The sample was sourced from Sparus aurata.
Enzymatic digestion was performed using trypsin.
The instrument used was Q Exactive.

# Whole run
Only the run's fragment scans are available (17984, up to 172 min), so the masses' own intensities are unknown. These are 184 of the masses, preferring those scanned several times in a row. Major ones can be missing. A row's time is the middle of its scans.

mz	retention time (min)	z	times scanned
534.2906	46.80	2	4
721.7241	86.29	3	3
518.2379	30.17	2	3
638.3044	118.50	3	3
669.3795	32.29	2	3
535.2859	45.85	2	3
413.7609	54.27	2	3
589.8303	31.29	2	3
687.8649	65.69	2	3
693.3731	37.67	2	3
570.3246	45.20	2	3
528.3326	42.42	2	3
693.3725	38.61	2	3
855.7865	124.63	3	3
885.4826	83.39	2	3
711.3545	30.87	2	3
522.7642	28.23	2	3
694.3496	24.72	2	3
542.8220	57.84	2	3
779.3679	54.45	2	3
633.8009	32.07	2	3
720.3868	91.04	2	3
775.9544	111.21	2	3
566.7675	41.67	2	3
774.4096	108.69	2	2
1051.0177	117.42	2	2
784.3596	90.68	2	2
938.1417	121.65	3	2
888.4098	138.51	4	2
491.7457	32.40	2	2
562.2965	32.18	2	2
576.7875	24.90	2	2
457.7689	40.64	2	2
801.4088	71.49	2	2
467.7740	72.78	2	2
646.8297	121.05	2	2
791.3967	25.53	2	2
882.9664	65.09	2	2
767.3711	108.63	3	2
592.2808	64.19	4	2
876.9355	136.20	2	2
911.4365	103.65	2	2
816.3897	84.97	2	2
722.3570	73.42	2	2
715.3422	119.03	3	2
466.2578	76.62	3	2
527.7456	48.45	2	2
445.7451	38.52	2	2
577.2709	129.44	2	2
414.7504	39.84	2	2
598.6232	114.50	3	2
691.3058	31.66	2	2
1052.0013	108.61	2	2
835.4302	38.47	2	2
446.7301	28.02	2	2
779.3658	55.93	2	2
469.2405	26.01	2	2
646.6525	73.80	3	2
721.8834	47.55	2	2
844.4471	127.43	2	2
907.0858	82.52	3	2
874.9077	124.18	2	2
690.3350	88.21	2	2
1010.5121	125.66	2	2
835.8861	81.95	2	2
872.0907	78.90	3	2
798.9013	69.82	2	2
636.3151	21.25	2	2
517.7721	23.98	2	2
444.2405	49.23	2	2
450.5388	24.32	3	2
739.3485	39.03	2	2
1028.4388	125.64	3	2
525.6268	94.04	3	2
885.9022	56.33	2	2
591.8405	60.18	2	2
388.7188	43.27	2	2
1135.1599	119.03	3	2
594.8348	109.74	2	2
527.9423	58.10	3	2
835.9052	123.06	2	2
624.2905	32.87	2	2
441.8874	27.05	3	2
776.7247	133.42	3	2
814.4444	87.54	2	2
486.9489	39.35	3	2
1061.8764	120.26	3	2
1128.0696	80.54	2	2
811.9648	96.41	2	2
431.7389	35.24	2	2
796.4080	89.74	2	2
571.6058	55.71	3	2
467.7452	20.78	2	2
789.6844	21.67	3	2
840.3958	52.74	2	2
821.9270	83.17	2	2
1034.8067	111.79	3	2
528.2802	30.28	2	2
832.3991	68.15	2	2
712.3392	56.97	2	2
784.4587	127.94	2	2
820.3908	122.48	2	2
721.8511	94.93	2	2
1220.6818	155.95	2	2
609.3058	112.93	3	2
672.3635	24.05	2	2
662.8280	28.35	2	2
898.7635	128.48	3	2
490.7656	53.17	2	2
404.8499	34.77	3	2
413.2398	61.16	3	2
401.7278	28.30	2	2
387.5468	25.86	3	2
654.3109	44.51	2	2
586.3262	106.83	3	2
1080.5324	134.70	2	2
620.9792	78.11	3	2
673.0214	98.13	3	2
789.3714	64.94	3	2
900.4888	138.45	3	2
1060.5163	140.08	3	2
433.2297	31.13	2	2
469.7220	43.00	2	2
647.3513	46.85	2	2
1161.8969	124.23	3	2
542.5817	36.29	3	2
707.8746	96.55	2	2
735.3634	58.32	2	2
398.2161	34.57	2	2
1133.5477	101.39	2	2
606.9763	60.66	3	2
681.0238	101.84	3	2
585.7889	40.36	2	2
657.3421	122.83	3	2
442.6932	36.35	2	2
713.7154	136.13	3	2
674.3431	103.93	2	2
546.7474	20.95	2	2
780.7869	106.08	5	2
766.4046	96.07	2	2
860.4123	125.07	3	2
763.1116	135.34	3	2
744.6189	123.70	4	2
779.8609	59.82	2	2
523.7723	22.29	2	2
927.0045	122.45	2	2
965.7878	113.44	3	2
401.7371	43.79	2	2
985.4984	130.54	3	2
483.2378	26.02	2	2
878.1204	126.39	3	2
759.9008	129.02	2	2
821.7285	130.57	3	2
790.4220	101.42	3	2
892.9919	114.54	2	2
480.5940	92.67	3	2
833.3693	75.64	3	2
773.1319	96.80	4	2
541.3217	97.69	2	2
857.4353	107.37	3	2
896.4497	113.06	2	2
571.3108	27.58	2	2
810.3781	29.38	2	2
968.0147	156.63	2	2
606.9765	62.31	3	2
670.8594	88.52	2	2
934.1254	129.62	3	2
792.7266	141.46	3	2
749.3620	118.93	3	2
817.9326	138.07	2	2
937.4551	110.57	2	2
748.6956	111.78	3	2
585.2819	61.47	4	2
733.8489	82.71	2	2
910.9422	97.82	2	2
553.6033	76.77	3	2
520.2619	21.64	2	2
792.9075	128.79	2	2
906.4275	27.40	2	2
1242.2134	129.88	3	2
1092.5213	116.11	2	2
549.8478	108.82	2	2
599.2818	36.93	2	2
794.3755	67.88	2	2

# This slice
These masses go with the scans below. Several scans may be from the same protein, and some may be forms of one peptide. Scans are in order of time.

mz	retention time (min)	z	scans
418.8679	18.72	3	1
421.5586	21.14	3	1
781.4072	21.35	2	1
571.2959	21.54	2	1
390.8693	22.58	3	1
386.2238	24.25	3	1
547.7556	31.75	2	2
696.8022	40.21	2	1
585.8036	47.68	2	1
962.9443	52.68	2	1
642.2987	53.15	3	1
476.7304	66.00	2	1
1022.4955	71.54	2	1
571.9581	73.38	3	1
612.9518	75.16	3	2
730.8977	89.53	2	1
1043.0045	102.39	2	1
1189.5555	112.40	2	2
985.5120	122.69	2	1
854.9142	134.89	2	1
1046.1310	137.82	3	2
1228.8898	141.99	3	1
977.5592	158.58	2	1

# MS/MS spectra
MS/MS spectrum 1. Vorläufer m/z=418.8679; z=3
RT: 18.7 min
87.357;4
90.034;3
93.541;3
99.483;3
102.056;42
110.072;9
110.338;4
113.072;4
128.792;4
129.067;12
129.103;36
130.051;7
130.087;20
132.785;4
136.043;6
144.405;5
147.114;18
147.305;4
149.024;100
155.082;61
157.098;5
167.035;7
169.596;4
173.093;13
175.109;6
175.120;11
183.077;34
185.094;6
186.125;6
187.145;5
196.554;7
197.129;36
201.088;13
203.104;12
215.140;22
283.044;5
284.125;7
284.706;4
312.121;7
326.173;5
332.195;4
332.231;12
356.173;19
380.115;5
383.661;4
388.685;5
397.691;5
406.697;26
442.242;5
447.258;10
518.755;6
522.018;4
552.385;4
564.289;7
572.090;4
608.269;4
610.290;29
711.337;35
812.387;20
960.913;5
Likeliest peptide: EAEITTM(+31.99)DGKK 0.90
Source protein: Fatty acid-binding protein, liver-type (Q4QY75)
Ion assignments: 147.114 [y1] | 332.231 [y3] | 447.258 [y4] | 610.290 [y5] | 711.337 [y6] | 356.173 [y6++] | 812.387 [y7] | 406.697 [y7++] | 201.088 [b2] | 129.103 [y1-H2O] | 130.087 [y1-NH3] | 397.691 [y7-H2O++] | 518.755 [y9-H2O++] | 183.077 [b2-H2O] | 312.121 [b3-H2O] | 102.056 [a1] | 173.093 [a2] | 380.115 [int TM(+31.99)D]

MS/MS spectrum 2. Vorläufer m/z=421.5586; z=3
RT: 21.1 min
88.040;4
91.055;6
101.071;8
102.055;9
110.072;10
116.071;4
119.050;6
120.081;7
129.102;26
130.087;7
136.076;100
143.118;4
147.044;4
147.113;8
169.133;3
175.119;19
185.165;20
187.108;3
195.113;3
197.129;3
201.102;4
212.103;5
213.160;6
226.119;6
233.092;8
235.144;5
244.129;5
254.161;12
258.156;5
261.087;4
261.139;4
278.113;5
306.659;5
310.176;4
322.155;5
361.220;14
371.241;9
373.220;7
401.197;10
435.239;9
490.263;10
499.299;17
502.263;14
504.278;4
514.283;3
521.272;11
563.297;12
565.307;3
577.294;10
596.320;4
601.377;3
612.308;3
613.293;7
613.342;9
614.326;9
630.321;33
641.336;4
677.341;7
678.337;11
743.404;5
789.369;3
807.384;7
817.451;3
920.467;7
Likeliest peptide: VDKLETSESVR 0.90
Source protein: Clathrin heavy chain (cltca, A0A671V0B5)
Ion assignments: 175.119 [y1] | 361.220 [y3] | 490.263 [y4] | 577.294 [y5] | 678.337 [y6] | 807.384 [y7] | 920.467 [y8] | 789.369 [y7-H2O] | 187.108 [a2] | 88.040 [imm D] | 102.055 [imm E]

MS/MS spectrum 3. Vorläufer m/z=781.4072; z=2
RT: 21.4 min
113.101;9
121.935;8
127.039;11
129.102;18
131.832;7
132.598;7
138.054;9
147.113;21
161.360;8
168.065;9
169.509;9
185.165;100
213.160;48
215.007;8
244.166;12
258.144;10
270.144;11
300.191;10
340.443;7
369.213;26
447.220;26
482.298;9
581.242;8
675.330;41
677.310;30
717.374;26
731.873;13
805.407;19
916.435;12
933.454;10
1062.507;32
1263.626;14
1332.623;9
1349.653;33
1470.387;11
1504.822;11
Likeliest peptide: VISSIEQKTEGNEK 0.99
Source protein: Tyrosine 3-monooxygenase/tryptophan 5-monooxygenase activation protein beta (YWHAB, A0A671UQC4)
Ion assignments: 147.113 [y1] | 447.220 [y4] | 677.310 [y6] | 805.407 [y7] | 1062.507 [y9] | 1349.653 [y12] | 675.330 [y12++] | 731.873 [y13++] | 213.160 [b2] | 300.191 [b3] | 129.102 [y1-H2O] | 258.144 [y2-H2O] | 916.435 [y8-NH3] | 1332.623 [y12-NH3] | 369.213 [b4-H2O] | 482.298 [b5-H2O] | 185.165 [a2]

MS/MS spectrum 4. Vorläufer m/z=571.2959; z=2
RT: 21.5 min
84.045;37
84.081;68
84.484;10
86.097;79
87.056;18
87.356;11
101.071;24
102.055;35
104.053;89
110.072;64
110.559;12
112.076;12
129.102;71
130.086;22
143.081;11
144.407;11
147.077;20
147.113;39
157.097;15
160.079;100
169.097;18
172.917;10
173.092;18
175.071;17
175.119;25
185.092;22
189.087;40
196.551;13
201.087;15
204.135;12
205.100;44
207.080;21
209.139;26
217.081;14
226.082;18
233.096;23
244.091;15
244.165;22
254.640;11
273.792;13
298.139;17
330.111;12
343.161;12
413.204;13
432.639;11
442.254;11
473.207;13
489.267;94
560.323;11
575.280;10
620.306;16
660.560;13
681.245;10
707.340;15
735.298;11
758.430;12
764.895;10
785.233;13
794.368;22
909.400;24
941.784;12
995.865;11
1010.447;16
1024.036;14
Likeliest peptide: no confident match
Part of the spectrum fits: MTDSSMPSASK (2+), giving 147.113 [y1] | 233.096 [b2] | 489.267 [y5] | 620.306 [y6] | 707.340 [y7] | 794.368 [y8] | 909.400 [y9] | 1010.447 [y10]

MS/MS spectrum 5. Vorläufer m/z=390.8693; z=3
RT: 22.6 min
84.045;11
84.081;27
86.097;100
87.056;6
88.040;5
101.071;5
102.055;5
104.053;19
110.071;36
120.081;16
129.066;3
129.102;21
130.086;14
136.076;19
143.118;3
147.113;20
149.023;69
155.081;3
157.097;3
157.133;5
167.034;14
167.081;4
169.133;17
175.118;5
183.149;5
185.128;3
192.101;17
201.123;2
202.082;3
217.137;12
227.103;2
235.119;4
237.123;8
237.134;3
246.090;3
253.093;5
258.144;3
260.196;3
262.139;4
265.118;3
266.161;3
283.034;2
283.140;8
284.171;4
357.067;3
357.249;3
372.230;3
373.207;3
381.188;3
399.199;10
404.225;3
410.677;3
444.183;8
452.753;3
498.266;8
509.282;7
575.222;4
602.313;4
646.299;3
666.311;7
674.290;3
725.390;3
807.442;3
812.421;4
Likeliest peptide: IMNSGGIVHDK 0.99
Source protein: Cholesterol 24-hydroxylase (A0A2R2UL06)
Ion assignments: 147.113 [y1] | 262.139 [y2] | 399.199 [y3] | 498.266 [y4] | 725.390 [y7] | 812.421 [y8] | 129.102 [y1-H2O] | 130.086 [y1-NH3] | 381.188 [y3-H2O] | 217.137 [a2] | 202.082 [int SGG] | 84.081 [imm K-NH3] | 86.097 [imm L/I] | 87.056 [imm N] | 88.040 [imm D] | 104.053 [imm M] | 110.071 [imm H]

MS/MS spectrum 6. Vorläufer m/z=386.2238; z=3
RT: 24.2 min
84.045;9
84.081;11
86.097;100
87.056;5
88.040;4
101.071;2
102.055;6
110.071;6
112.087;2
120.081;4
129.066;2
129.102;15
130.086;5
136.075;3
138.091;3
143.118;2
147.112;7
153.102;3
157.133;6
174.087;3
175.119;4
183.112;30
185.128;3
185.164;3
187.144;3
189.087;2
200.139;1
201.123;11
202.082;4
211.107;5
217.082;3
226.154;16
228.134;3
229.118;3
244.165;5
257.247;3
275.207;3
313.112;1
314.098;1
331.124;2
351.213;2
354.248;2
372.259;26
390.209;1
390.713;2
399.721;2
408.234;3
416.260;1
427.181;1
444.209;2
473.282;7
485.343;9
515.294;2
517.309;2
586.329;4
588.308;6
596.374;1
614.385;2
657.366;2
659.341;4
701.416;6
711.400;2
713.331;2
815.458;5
Likeliest peptide: EVINSEIPKK 0.99
Source protein: Complement C3-like (LOC115582874, A0A671YQN5)
Ion assignments: 147.112 [y1] | 275.207 [y2] | 372.259 [y3] | 485.343 [y4] | 614.385 [y5] | 701.416 [y6] | 351.213 [y6++] | 815.458 [y7] | 408.234 [y7++] | 229.118 [b2] | 129.102 [y1-H2O] | 130.086 [y1-NH3] | 354.248 [y3-H2O] | 596.374 [y5-H2O] | 399.721 [y7-NH3++] | 211.107 [b2-H2O] | 102.055 [a1] | 201.123 [a2] | 174.087 [int NS-CO] | 189.087 [int SE-CO] | 200.139 [int IN-CO] | 202.082 [int NS] | 217.082 [int SE] | 226.154 [int PK] | 228.134 [int IN] | 313.112 [int NSE-H2O] | 331.124 [int NSE] | 444.209 [int INSE] | 84.045 [imm E-H2O] | 84.081 [imm K-NH3] | 86.097 [imm L/I] | 87.056 [imm N]

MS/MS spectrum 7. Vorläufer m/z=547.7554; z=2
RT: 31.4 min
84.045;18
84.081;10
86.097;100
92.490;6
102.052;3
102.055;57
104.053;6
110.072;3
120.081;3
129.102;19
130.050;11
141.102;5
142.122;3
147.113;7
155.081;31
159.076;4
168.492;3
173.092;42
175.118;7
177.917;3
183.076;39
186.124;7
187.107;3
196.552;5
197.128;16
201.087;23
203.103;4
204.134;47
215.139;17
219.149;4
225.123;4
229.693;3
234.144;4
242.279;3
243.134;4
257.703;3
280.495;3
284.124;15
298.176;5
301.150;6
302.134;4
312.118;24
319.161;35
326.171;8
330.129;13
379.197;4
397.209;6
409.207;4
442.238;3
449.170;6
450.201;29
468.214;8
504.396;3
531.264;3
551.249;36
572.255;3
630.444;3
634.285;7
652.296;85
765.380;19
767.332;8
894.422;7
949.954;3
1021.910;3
Compared with scan 1, this peptide measures about 160.09 Da lighter. Recurring here: scan 1's b2 and y1. Moved by the same mass: scan 1's y5 to 450.201 (y4 here), y6 to 551.249 (y5 here), y7 to 652.296 (y6 here).
Likeliest peptide: EAEITTMDGK 0.99
Source protein: Fatty acid-binding protein, liver-type (Q4QY75)
Ion assignments: 147.113 [y1] | 204.134 [y2] | 319.161 [y3] | 450.201 [y4] | 551.249 [y5] | 652.296 [y6] | 765.380 [y7] | 894.422 [y8] | 201.087 [b2] | 330.129 [b3] | 129.102 [y1-H2O] | 186.124 [y2-H2O] | 187.107 [y2-NH3] | 301.150 [y3-H2O] | 634.285 [y6-H2O] | 183.076 [b2-H2O] | 312.118 [b3-H2O] | 102.055 [a1] | 173.092 [a2] | 302.134 [a3] | 197.128 [int IT-H2O] | 203.103 [int TT] | 215.139 [int IT] | 225.123 [int EI-H2O] | 243.134 [int EI] | 449.170 [int TTMD] | 84.045 [imm E-H2O] | 84.081 [imm K-NH3] | 86.097 [imm L/I] | 104.053 [imm M]

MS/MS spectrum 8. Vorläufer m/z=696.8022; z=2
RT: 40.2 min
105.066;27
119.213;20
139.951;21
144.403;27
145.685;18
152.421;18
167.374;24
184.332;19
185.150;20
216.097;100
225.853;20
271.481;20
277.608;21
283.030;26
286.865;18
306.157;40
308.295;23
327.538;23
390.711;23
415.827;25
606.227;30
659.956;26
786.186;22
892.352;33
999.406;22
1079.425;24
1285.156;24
Likeliest peptide: SQVWNNENDMR 0.90
Source protein: Prostaglandin D2 synthase b, tandem duplicate 1 (ptgdsb.1, A0A671WD66)
Ion assignments: 306.157 [y2] | 892.352 [y7] | 216.097 [b2]

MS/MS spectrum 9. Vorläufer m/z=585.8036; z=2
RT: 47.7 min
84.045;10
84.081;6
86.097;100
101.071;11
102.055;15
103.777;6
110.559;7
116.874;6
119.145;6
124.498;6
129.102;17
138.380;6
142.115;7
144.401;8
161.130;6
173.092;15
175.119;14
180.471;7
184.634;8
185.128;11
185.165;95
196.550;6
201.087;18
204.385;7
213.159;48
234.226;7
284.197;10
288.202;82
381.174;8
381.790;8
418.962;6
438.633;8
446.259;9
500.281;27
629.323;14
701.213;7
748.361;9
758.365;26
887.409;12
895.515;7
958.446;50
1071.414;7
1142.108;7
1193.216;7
Likeliest peptide: VLAEEEPDLR 0.99
Source protein: Sepiapterin reductase (SPR, A0A671YBV4)
Ion assignments: 175.119 [y1] | 288.202 [y2] | 500.281 [y4] | 629.323 [y5] | 758.365 [y6] | 887.409 [y7] | 958.446 [y8] | 213.159 [b2] | 284.197 [b3] | 185.165 [a2] | 173.092 [int AE-CO] | 185.128 [int LA] | 201.087 [int AE] | 84.045 [imm E-H2O] | 86.097 [imm L/I] | 102.055 [imm E]

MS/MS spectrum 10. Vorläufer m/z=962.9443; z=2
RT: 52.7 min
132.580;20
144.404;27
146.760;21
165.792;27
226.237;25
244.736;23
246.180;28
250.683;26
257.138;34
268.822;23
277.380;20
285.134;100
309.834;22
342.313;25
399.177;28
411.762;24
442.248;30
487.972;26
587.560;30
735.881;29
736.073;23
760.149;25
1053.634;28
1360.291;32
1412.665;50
Likeliest peptide: FHNNPQQSYSAEFEVK 0.90
Source protein: Complement C3-like (LOC115582874, A0A671YQN5)
Ion assignments: 246.180 [y2] | 1412.665 [y12] | 285.134 [b2] | 399.177 [b3] | 257.138 [a2]

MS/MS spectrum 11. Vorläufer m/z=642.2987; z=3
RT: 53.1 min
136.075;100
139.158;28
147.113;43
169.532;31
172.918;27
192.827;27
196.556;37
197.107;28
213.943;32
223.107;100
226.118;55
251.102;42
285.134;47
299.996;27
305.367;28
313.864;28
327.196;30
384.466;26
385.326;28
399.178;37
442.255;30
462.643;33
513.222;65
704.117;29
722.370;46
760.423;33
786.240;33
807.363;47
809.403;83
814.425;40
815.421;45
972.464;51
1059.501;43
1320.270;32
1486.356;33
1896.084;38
Likeliest peptide: FHNNPQQSYSAEFEVK 0.99
Source protein: Complement C3-like (LOC115582874, A0A671YQN5)
Ion assignments: 147.113 [y1] | 722.370 [y6] | 809.403 [y7] | 972.464 [y8] | 1059.501 [y9] | 285.134 [b2] | 399.178 [b3] | 513.222 [b4] | 136.075 [imm Y]

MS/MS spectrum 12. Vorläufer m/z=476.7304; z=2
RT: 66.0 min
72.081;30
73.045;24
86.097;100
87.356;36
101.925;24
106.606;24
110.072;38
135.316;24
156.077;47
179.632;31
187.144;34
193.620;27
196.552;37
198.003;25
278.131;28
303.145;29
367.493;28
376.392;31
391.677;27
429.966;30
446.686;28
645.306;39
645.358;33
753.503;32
Likeliest peptide: GTLQSYFH 0.90
Source protein: Glycine amidinotransferase (GATM, A0A671XX23)
Ion assignments: 156.077 [y1] | 303.145 [y2] | 86.097 [imm L/I] | 110.072 [imm H]

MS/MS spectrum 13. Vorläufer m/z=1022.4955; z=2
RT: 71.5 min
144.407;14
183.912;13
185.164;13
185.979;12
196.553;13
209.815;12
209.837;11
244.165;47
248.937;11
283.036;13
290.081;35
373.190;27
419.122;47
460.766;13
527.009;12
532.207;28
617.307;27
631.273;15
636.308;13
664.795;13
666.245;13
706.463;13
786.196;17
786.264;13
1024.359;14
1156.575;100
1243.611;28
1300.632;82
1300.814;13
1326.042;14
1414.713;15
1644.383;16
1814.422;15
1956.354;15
Likeliest peptide: IVC(+57.02)EELGSPANSAVNC(+57.02)VPK 0.90
Source protein: Phosphoglucomutase 1 (efcab7, A0A671W698)
Ion assignments: 244.165 [y2] | 617.307 [y5] | 1156.575 [y11] | 1243.611 [y12] | 1300.632 [y13] | 373.190 [b3] | 631.273 [b5] | 185.164 [a2] | 290.081 [int C(+57.02)E] | 419.122 [int C(+57.02)EE] | 532.207 [int C(+57.02)EEL]

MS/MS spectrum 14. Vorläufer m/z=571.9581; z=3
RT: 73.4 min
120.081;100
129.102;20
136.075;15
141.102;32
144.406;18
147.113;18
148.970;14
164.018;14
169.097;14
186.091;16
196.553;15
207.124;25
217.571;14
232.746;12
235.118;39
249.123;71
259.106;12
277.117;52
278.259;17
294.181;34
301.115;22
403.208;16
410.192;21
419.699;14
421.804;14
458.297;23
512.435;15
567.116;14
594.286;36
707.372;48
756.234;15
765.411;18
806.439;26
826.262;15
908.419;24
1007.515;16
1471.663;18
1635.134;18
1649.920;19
Likeliest peptide: PAPHFEGTAVINGEFK 0.90
Source protein: thioredoxin-dependent peroxiredoxin (PRDX4, A0A671TQ81)
Ion assignments: 147.113 [y1] | 294.181 [y2] | 594.286 [y5] | 707.372 [y6] | 806.439 [y7] | 169.097 [b2] | 403.208 [b4] | 908.419 [b9] | 129.102 [y1-H2O] | 410.192 [b8-H2O++] | 141.102 [a2] | 301.115 [int NGE] | 120.081 [imm F]

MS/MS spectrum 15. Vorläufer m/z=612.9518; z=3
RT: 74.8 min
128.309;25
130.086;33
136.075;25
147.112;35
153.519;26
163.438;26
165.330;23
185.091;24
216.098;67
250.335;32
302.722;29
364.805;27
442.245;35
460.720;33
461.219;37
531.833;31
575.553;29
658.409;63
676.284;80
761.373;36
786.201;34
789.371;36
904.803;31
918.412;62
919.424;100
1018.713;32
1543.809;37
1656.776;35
Likeliest peptide: none found

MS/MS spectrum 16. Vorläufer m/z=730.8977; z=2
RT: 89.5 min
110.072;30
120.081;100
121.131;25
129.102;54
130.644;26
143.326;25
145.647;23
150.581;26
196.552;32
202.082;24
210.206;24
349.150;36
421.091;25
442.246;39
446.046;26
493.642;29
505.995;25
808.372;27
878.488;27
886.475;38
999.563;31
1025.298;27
Likeliest peptide: NSFLLGHSPTFLK 0.90
Source protein: Cholesterol 24-hydroxylase (A0A2R2UL06)
Ion assignments: 886.475 [y8] | 999.563 [y9] | 202.082 [b2] | 349.150 [b3] | 129.102 [y1-H2O] | 110.072 [imm H] | 120.081 [imm F]

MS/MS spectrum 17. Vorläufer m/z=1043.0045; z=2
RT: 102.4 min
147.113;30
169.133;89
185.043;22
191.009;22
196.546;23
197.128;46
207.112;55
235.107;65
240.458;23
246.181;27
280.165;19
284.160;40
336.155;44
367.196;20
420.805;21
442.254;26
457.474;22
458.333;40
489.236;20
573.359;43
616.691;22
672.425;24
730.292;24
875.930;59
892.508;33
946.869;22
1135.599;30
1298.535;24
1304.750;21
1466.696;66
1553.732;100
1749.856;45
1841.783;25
Likeliest peptide: AYTPVSSDEDQGYVDLVVK 0.99
Source protein: NADH-cytochrome b5 reductase (LOC115585987, A0A671VNW4)
Ion assignments: 147.113 [y1] | 246.181 [y2] | 458.333 [y4] | 573.359 [y5] | 672.425 [y6] | 892.508 [y8] | 1135.599 [y10] | 1466.696 [y13] | 1553.732 [y14] | 1749.856 [y16] | 235.107 [b2] | 336.155 [b3] | 207.112 [a2] | 169.133 [int PV-CO] | 197.128 [int PV] | 284.160 [int PVS]

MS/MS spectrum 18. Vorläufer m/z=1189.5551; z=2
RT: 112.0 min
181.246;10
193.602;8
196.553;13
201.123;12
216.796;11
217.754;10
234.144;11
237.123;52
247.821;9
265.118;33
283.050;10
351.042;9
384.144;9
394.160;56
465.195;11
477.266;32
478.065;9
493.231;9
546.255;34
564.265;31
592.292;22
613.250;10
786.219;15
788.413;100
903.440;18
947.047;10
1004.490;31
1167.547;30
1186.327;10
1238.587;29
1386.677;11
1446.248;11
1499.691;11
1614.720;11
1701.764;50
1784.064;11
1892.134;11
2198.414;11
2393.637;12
Likeliest peptide: TYEVAISDNFAYTDPVDGSVSK 0.99
Source protein: Phosphoglucomutase 1 (efcab7, A0A671W698)
Ion assignments: 234.144 [y2] | 477.266 [y5] | 592.292 [y6] | 788.413 [y8] | 903.440 [y9] | 1004.490 [y10] | 1167.547 [y11] | 1238.587 [y12] | 1499.691 [y14] | 1614.720 [y15] | 1701.764 [y16] | 265.118 [b2] | 394.160 [b3] | 493.231 [b4] | 564.265 [b5] | 546.255 [b5-H2O] | 237.123 [a2] | 201.123 [int IS]

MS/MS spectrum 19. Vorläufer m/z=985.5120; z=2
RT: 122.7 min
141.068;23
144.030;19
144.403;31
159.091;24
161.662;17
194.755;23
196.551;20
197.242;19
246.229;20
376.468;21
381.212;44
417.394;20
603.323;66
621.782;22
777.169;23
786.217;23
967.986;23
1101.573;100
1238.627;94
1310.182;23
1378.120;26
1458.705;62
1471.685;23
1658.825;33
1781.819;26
Likeliest peptide: TPLSLGYHGNIVDLWER 0.90
Source protein: Urocanate hydratase (UROC1, A0A671VXR9)
Ion assignments: 603.323 [y4] | 1101.573 [y9] | 1238.627 [y10] | 1458.705 [y12] | 1658.825 [y14] | 381.212 [b4-H2O] | 159.091 [imm W]

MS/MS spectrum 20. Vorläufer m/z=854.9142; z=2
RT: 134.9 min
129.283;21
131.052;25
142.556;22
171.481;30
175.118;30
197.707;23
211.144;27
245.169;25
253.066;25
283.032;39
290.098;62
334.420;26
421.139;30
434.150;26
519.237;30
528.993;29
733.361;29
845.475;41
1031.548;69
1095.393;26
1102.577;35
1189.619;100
Likeliest peptide: SSDMVSAWTEELVVR 0.99
Source protein: Hexose-6-phosphate dehydrogenase/glucose 1-dehydrogenase (H6PD, A0A671WC99)
Ion assignments: 175.118 [y1] | 845.475 [y7] | 1031.548 [y8] | 1102.577 [y9] | 1189.619 [y10] | 290.098 [b3] | 421.139 [b4]

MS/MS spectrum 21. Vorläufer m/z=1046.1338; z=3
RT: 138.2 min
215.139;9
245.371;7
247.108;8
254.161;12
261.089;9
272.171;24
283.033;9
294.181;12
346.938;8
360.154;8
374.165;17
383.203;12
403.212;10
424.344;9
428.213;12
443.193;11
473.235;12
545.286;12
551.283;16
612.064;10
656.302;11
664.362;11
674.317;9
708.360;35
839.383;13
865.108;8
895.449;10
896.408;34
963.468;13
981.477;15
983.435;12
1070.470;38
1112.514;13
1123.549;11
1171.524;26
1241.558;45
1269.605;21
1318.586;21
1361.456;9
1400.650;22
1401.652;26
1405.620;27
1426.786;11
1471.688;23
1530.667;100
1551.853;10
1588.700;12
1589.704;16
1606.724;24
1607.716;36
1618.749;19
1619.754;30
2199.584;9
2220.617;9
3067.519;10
Likeliest peptide: RPEPLDWSMEYTTPDFTSSGMYAAMPR 0.99
Source protein: Glycine amidinotransferase (GATM, A0A671XX23)
Ion assignments: 272.171 [y2] | 403.212 [y3] | 545.286 [y5] | 839.383 [y7] | 896.408 [y8] | 983.435 [y9] | 1070.470 [y10] | 1171.524 [y11] | 1318.586 [y12] | 1530.667 [y14] | 254.161 [b2] | 383.203 [b3] | 708.360 [b6] | 981.477 [b8] | 1112.514 [b9] | 1241.558 [b10] | 1606.724 [b13] | 963.468 [b8-H2O] | 1588.700 [b13-H2O] | 1589.704 [b13-NH3] | 261.089 [int ME] | 360.154 [int PDF] | 1607.716 [b13 13C]
Looks chimeric with: ATSNVFAMFDQSQIQEFK (2+), giving 294.181 [y2] | 374.165 [b4] | 473.235 [b5] | 551.283 [y4] | 664.362 [y5] | 1269.605 [y10] | 1400.650 [y11] | 1471.688 [y12] | 1618.749 [y13]

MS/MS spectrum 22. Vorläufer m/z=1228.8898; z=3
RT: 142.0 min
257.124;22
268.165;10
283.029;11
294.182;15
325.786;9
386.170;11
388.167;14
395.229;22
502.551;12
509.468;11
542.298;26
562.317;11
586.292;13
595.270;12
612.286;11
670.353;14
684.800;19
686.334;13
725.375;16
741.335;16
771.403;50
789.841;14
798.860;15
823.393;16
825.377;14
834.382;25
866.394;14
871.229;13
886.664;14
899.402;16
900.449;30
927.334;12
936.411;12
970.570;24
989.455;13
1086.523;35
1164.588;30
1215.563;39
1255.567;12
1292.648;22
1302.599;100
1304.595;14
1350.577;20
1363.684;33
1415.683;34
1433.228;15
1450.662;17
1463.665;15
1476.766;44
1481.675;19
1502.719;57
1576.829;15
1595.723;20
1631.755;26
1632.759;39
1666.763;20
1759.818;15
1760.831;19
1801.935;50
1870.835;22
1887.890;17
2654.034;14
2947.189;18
Likeliest peptide: EALKDEHDDLSDLNAMQQESLSEWETQFTFK 0.99
Source protein: Membrane-associated progesterone receptor component 1 (PGRMC1, A0A671UIM2)
Ion assignments: 294.182 [y2] | 395.229 [y3] | 542.298 [y4] | 670.353 [y5] | 771.403 [y6] | 900.449 [y7] | 1086.523 [y8] | 1215.563 [y9] | 1302.599 [y10] | 1415.683 [y11] | 1502.719 [y12] | 1631.755 [y13] | 1759.818 [y14] | 1887.890 [y15] | 686.334 [b6] | 823.393 [b7] | 684.800 [b12++] | 1481.675 [b13] | 741.335 [b13++] | 1595.723 [b14] | 1666.763 [b15] | 899.402 [b16++] | 1870.835 [y15-NH3] | 1350.577 [b12-H2O] | 1463.665 [b13-H2O] | 789.841 [b14-NH3++] | 825.377 [b15-NH3++] | 257.124 [int QQ] | 386.170 [int QQE] | 388.167 [int MQQ] | 1632.759 [y13 13C] | 1760.831 [y14 13C]

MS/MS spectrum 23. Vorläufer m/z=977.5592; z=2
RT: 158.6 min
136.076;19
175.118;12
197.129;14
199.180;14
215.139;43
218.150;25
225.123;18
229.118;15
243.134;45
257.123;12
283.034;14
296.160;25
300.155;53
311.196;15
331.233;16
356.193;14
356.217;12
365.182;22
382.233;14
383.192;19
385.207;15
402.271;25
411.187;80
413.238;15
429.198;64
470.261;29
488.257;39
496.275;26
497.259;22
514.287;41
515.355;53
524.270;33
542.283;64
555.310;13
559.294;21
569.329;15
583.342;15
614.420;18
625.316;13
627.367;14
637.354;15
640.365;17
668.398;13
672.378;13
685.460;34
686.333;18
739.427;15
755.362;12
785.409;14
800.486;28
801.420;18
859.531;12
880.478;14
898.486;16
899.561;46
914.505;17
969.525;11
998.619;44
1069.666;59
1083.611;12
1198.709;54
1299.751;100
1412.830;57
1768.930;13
Likeliest peptide: ELADLLTEAVVDAVLAIAK 0.99
Source protein: Chaperonin containing TCP1, subunit 6A (zeta 1) (CCT6B, A0A671X5C7)
Ion assignments: 218.150 [y2] | 331.233 [y3] | 402.271 [y4] | 515.355 [y5] | 614.420 [y6] | 685.460 [y7] | 800.486 [y8] | 899.561 [y9] | 998.619 [y10] | 1069.666 [y11] | 1198.709 [y12] | 1299.751 [y13] | 1412.830 [y14] | 243.134 [b2] | 429.198 [b4] | 542.283 [b5] | 225.123 [b2-H2O] | 296.160 [b3-H2O] | 411.187 [b4-H2O] | 524.270 [b5-H2O] | 637.354 [b6-H2O] | 215.139 [a2] | 514.287 [a5] | 229.118 [int DL] | 300.155 [int LAD] | 385.207 [int AVVD] | 413.238 [int LADL]

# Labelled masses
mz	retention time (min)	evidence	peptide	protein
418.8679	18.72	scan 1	EAEITTM(+31.99)DGKK	Fatty acid-binding protein, liver-type (Q4QY75)
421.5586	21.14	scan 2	VDKLETSESVR	cltca
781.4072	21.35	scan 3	VISSIEQKTEGNEK	YWHAB
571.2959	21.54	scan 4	no label	-
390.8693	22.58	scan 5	IMNSGGIVHDK	Cholesterol 24-hydroxylase (A0A2R2UL06)
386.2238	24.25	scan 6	EVINSEIPKK	Complement C3-like (A0A671YQN5)
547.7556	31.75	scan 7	EAEITTMDGK	Fatty acid-binding protein, liver-type (Q4QY75)
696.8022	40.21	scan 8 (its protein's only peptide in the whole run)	SQVWNNENDMR	ptgdsb.1 (rests on one peptide)
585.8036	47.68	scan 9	VLAEEEPDLR	SPR
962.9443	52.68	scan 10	FHNNPQQSYSAEFEVK	Complement C3-like (A0A671YQN5)
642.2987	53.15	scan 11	FHNNPQQSYSAEFEVK	Complement C3-like (A0A671YQN5)
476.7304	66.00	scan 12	GTLQSYFH	GATM
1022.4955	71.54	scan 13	IVC(+57.02)EELGSPANSAVNC(+57.02)VPK	efcab7
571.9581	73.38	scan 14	PAPHFEGTAVINGEFK	PRDX4
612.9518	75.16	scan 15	no label	-
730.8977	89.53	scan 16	NSFLLGHSPTFLK	Cholesterol 24-hydroxylase (A0A2R2UL06)
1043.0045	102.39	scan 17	AYTPVSSDEDQGYVDLVVK	NADH-cytochrome b5 reductase (A0A671VNW4)
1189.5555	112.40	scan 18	TYEVAISDNFAYTDPVDGSVSK	efcab7
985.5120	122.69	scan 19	TPLSLGYHGNIVDLWER	UROC1
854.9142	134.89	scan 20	SSDMVSAWTEELVVR	H6PD
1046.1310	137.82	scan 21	RPEPLDWSMEYTTPDFTSSGMYAAMPR	GATM
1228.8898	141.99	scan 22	EALKDEHDDLSDLNAMQQESLSEWETQFTFK	PGRMC1
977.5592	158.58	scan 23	ELADLLTEAVVDAVLAIAK	CCT6B

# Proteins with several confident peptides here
- Scans 1 and 7: 2 peptides of Fatty acid-binding protein, liver-type (Q4QY75). These scans cover residues 68-78 of its 126 residues.
- Scans 5 and 16: 2 peptides of Cholesterol 24-hydroxylase (A0A2R2UL06). These scans cover residues 49-72 of its 507 residues.
- Scans 6, 10 and 11: 2 peptides of Complement C3-like (LOC115582874, A0A671YQN5). These scans cover residues 217-232 and 956-965 of its 1660 residues.
- Scans 12 and 21: 2 peptides of Glycine amidinotransferase (GATM, A0A671XX23). These scans cover residues 143-169 and 416-423 of its 423 residues.
- Scans 13 and 18: 2 peptides of Phosphoglucomutase 1 (efcab7, A0A671W698). These scans cover residues 295-313 and 524-545 of its 621 residues.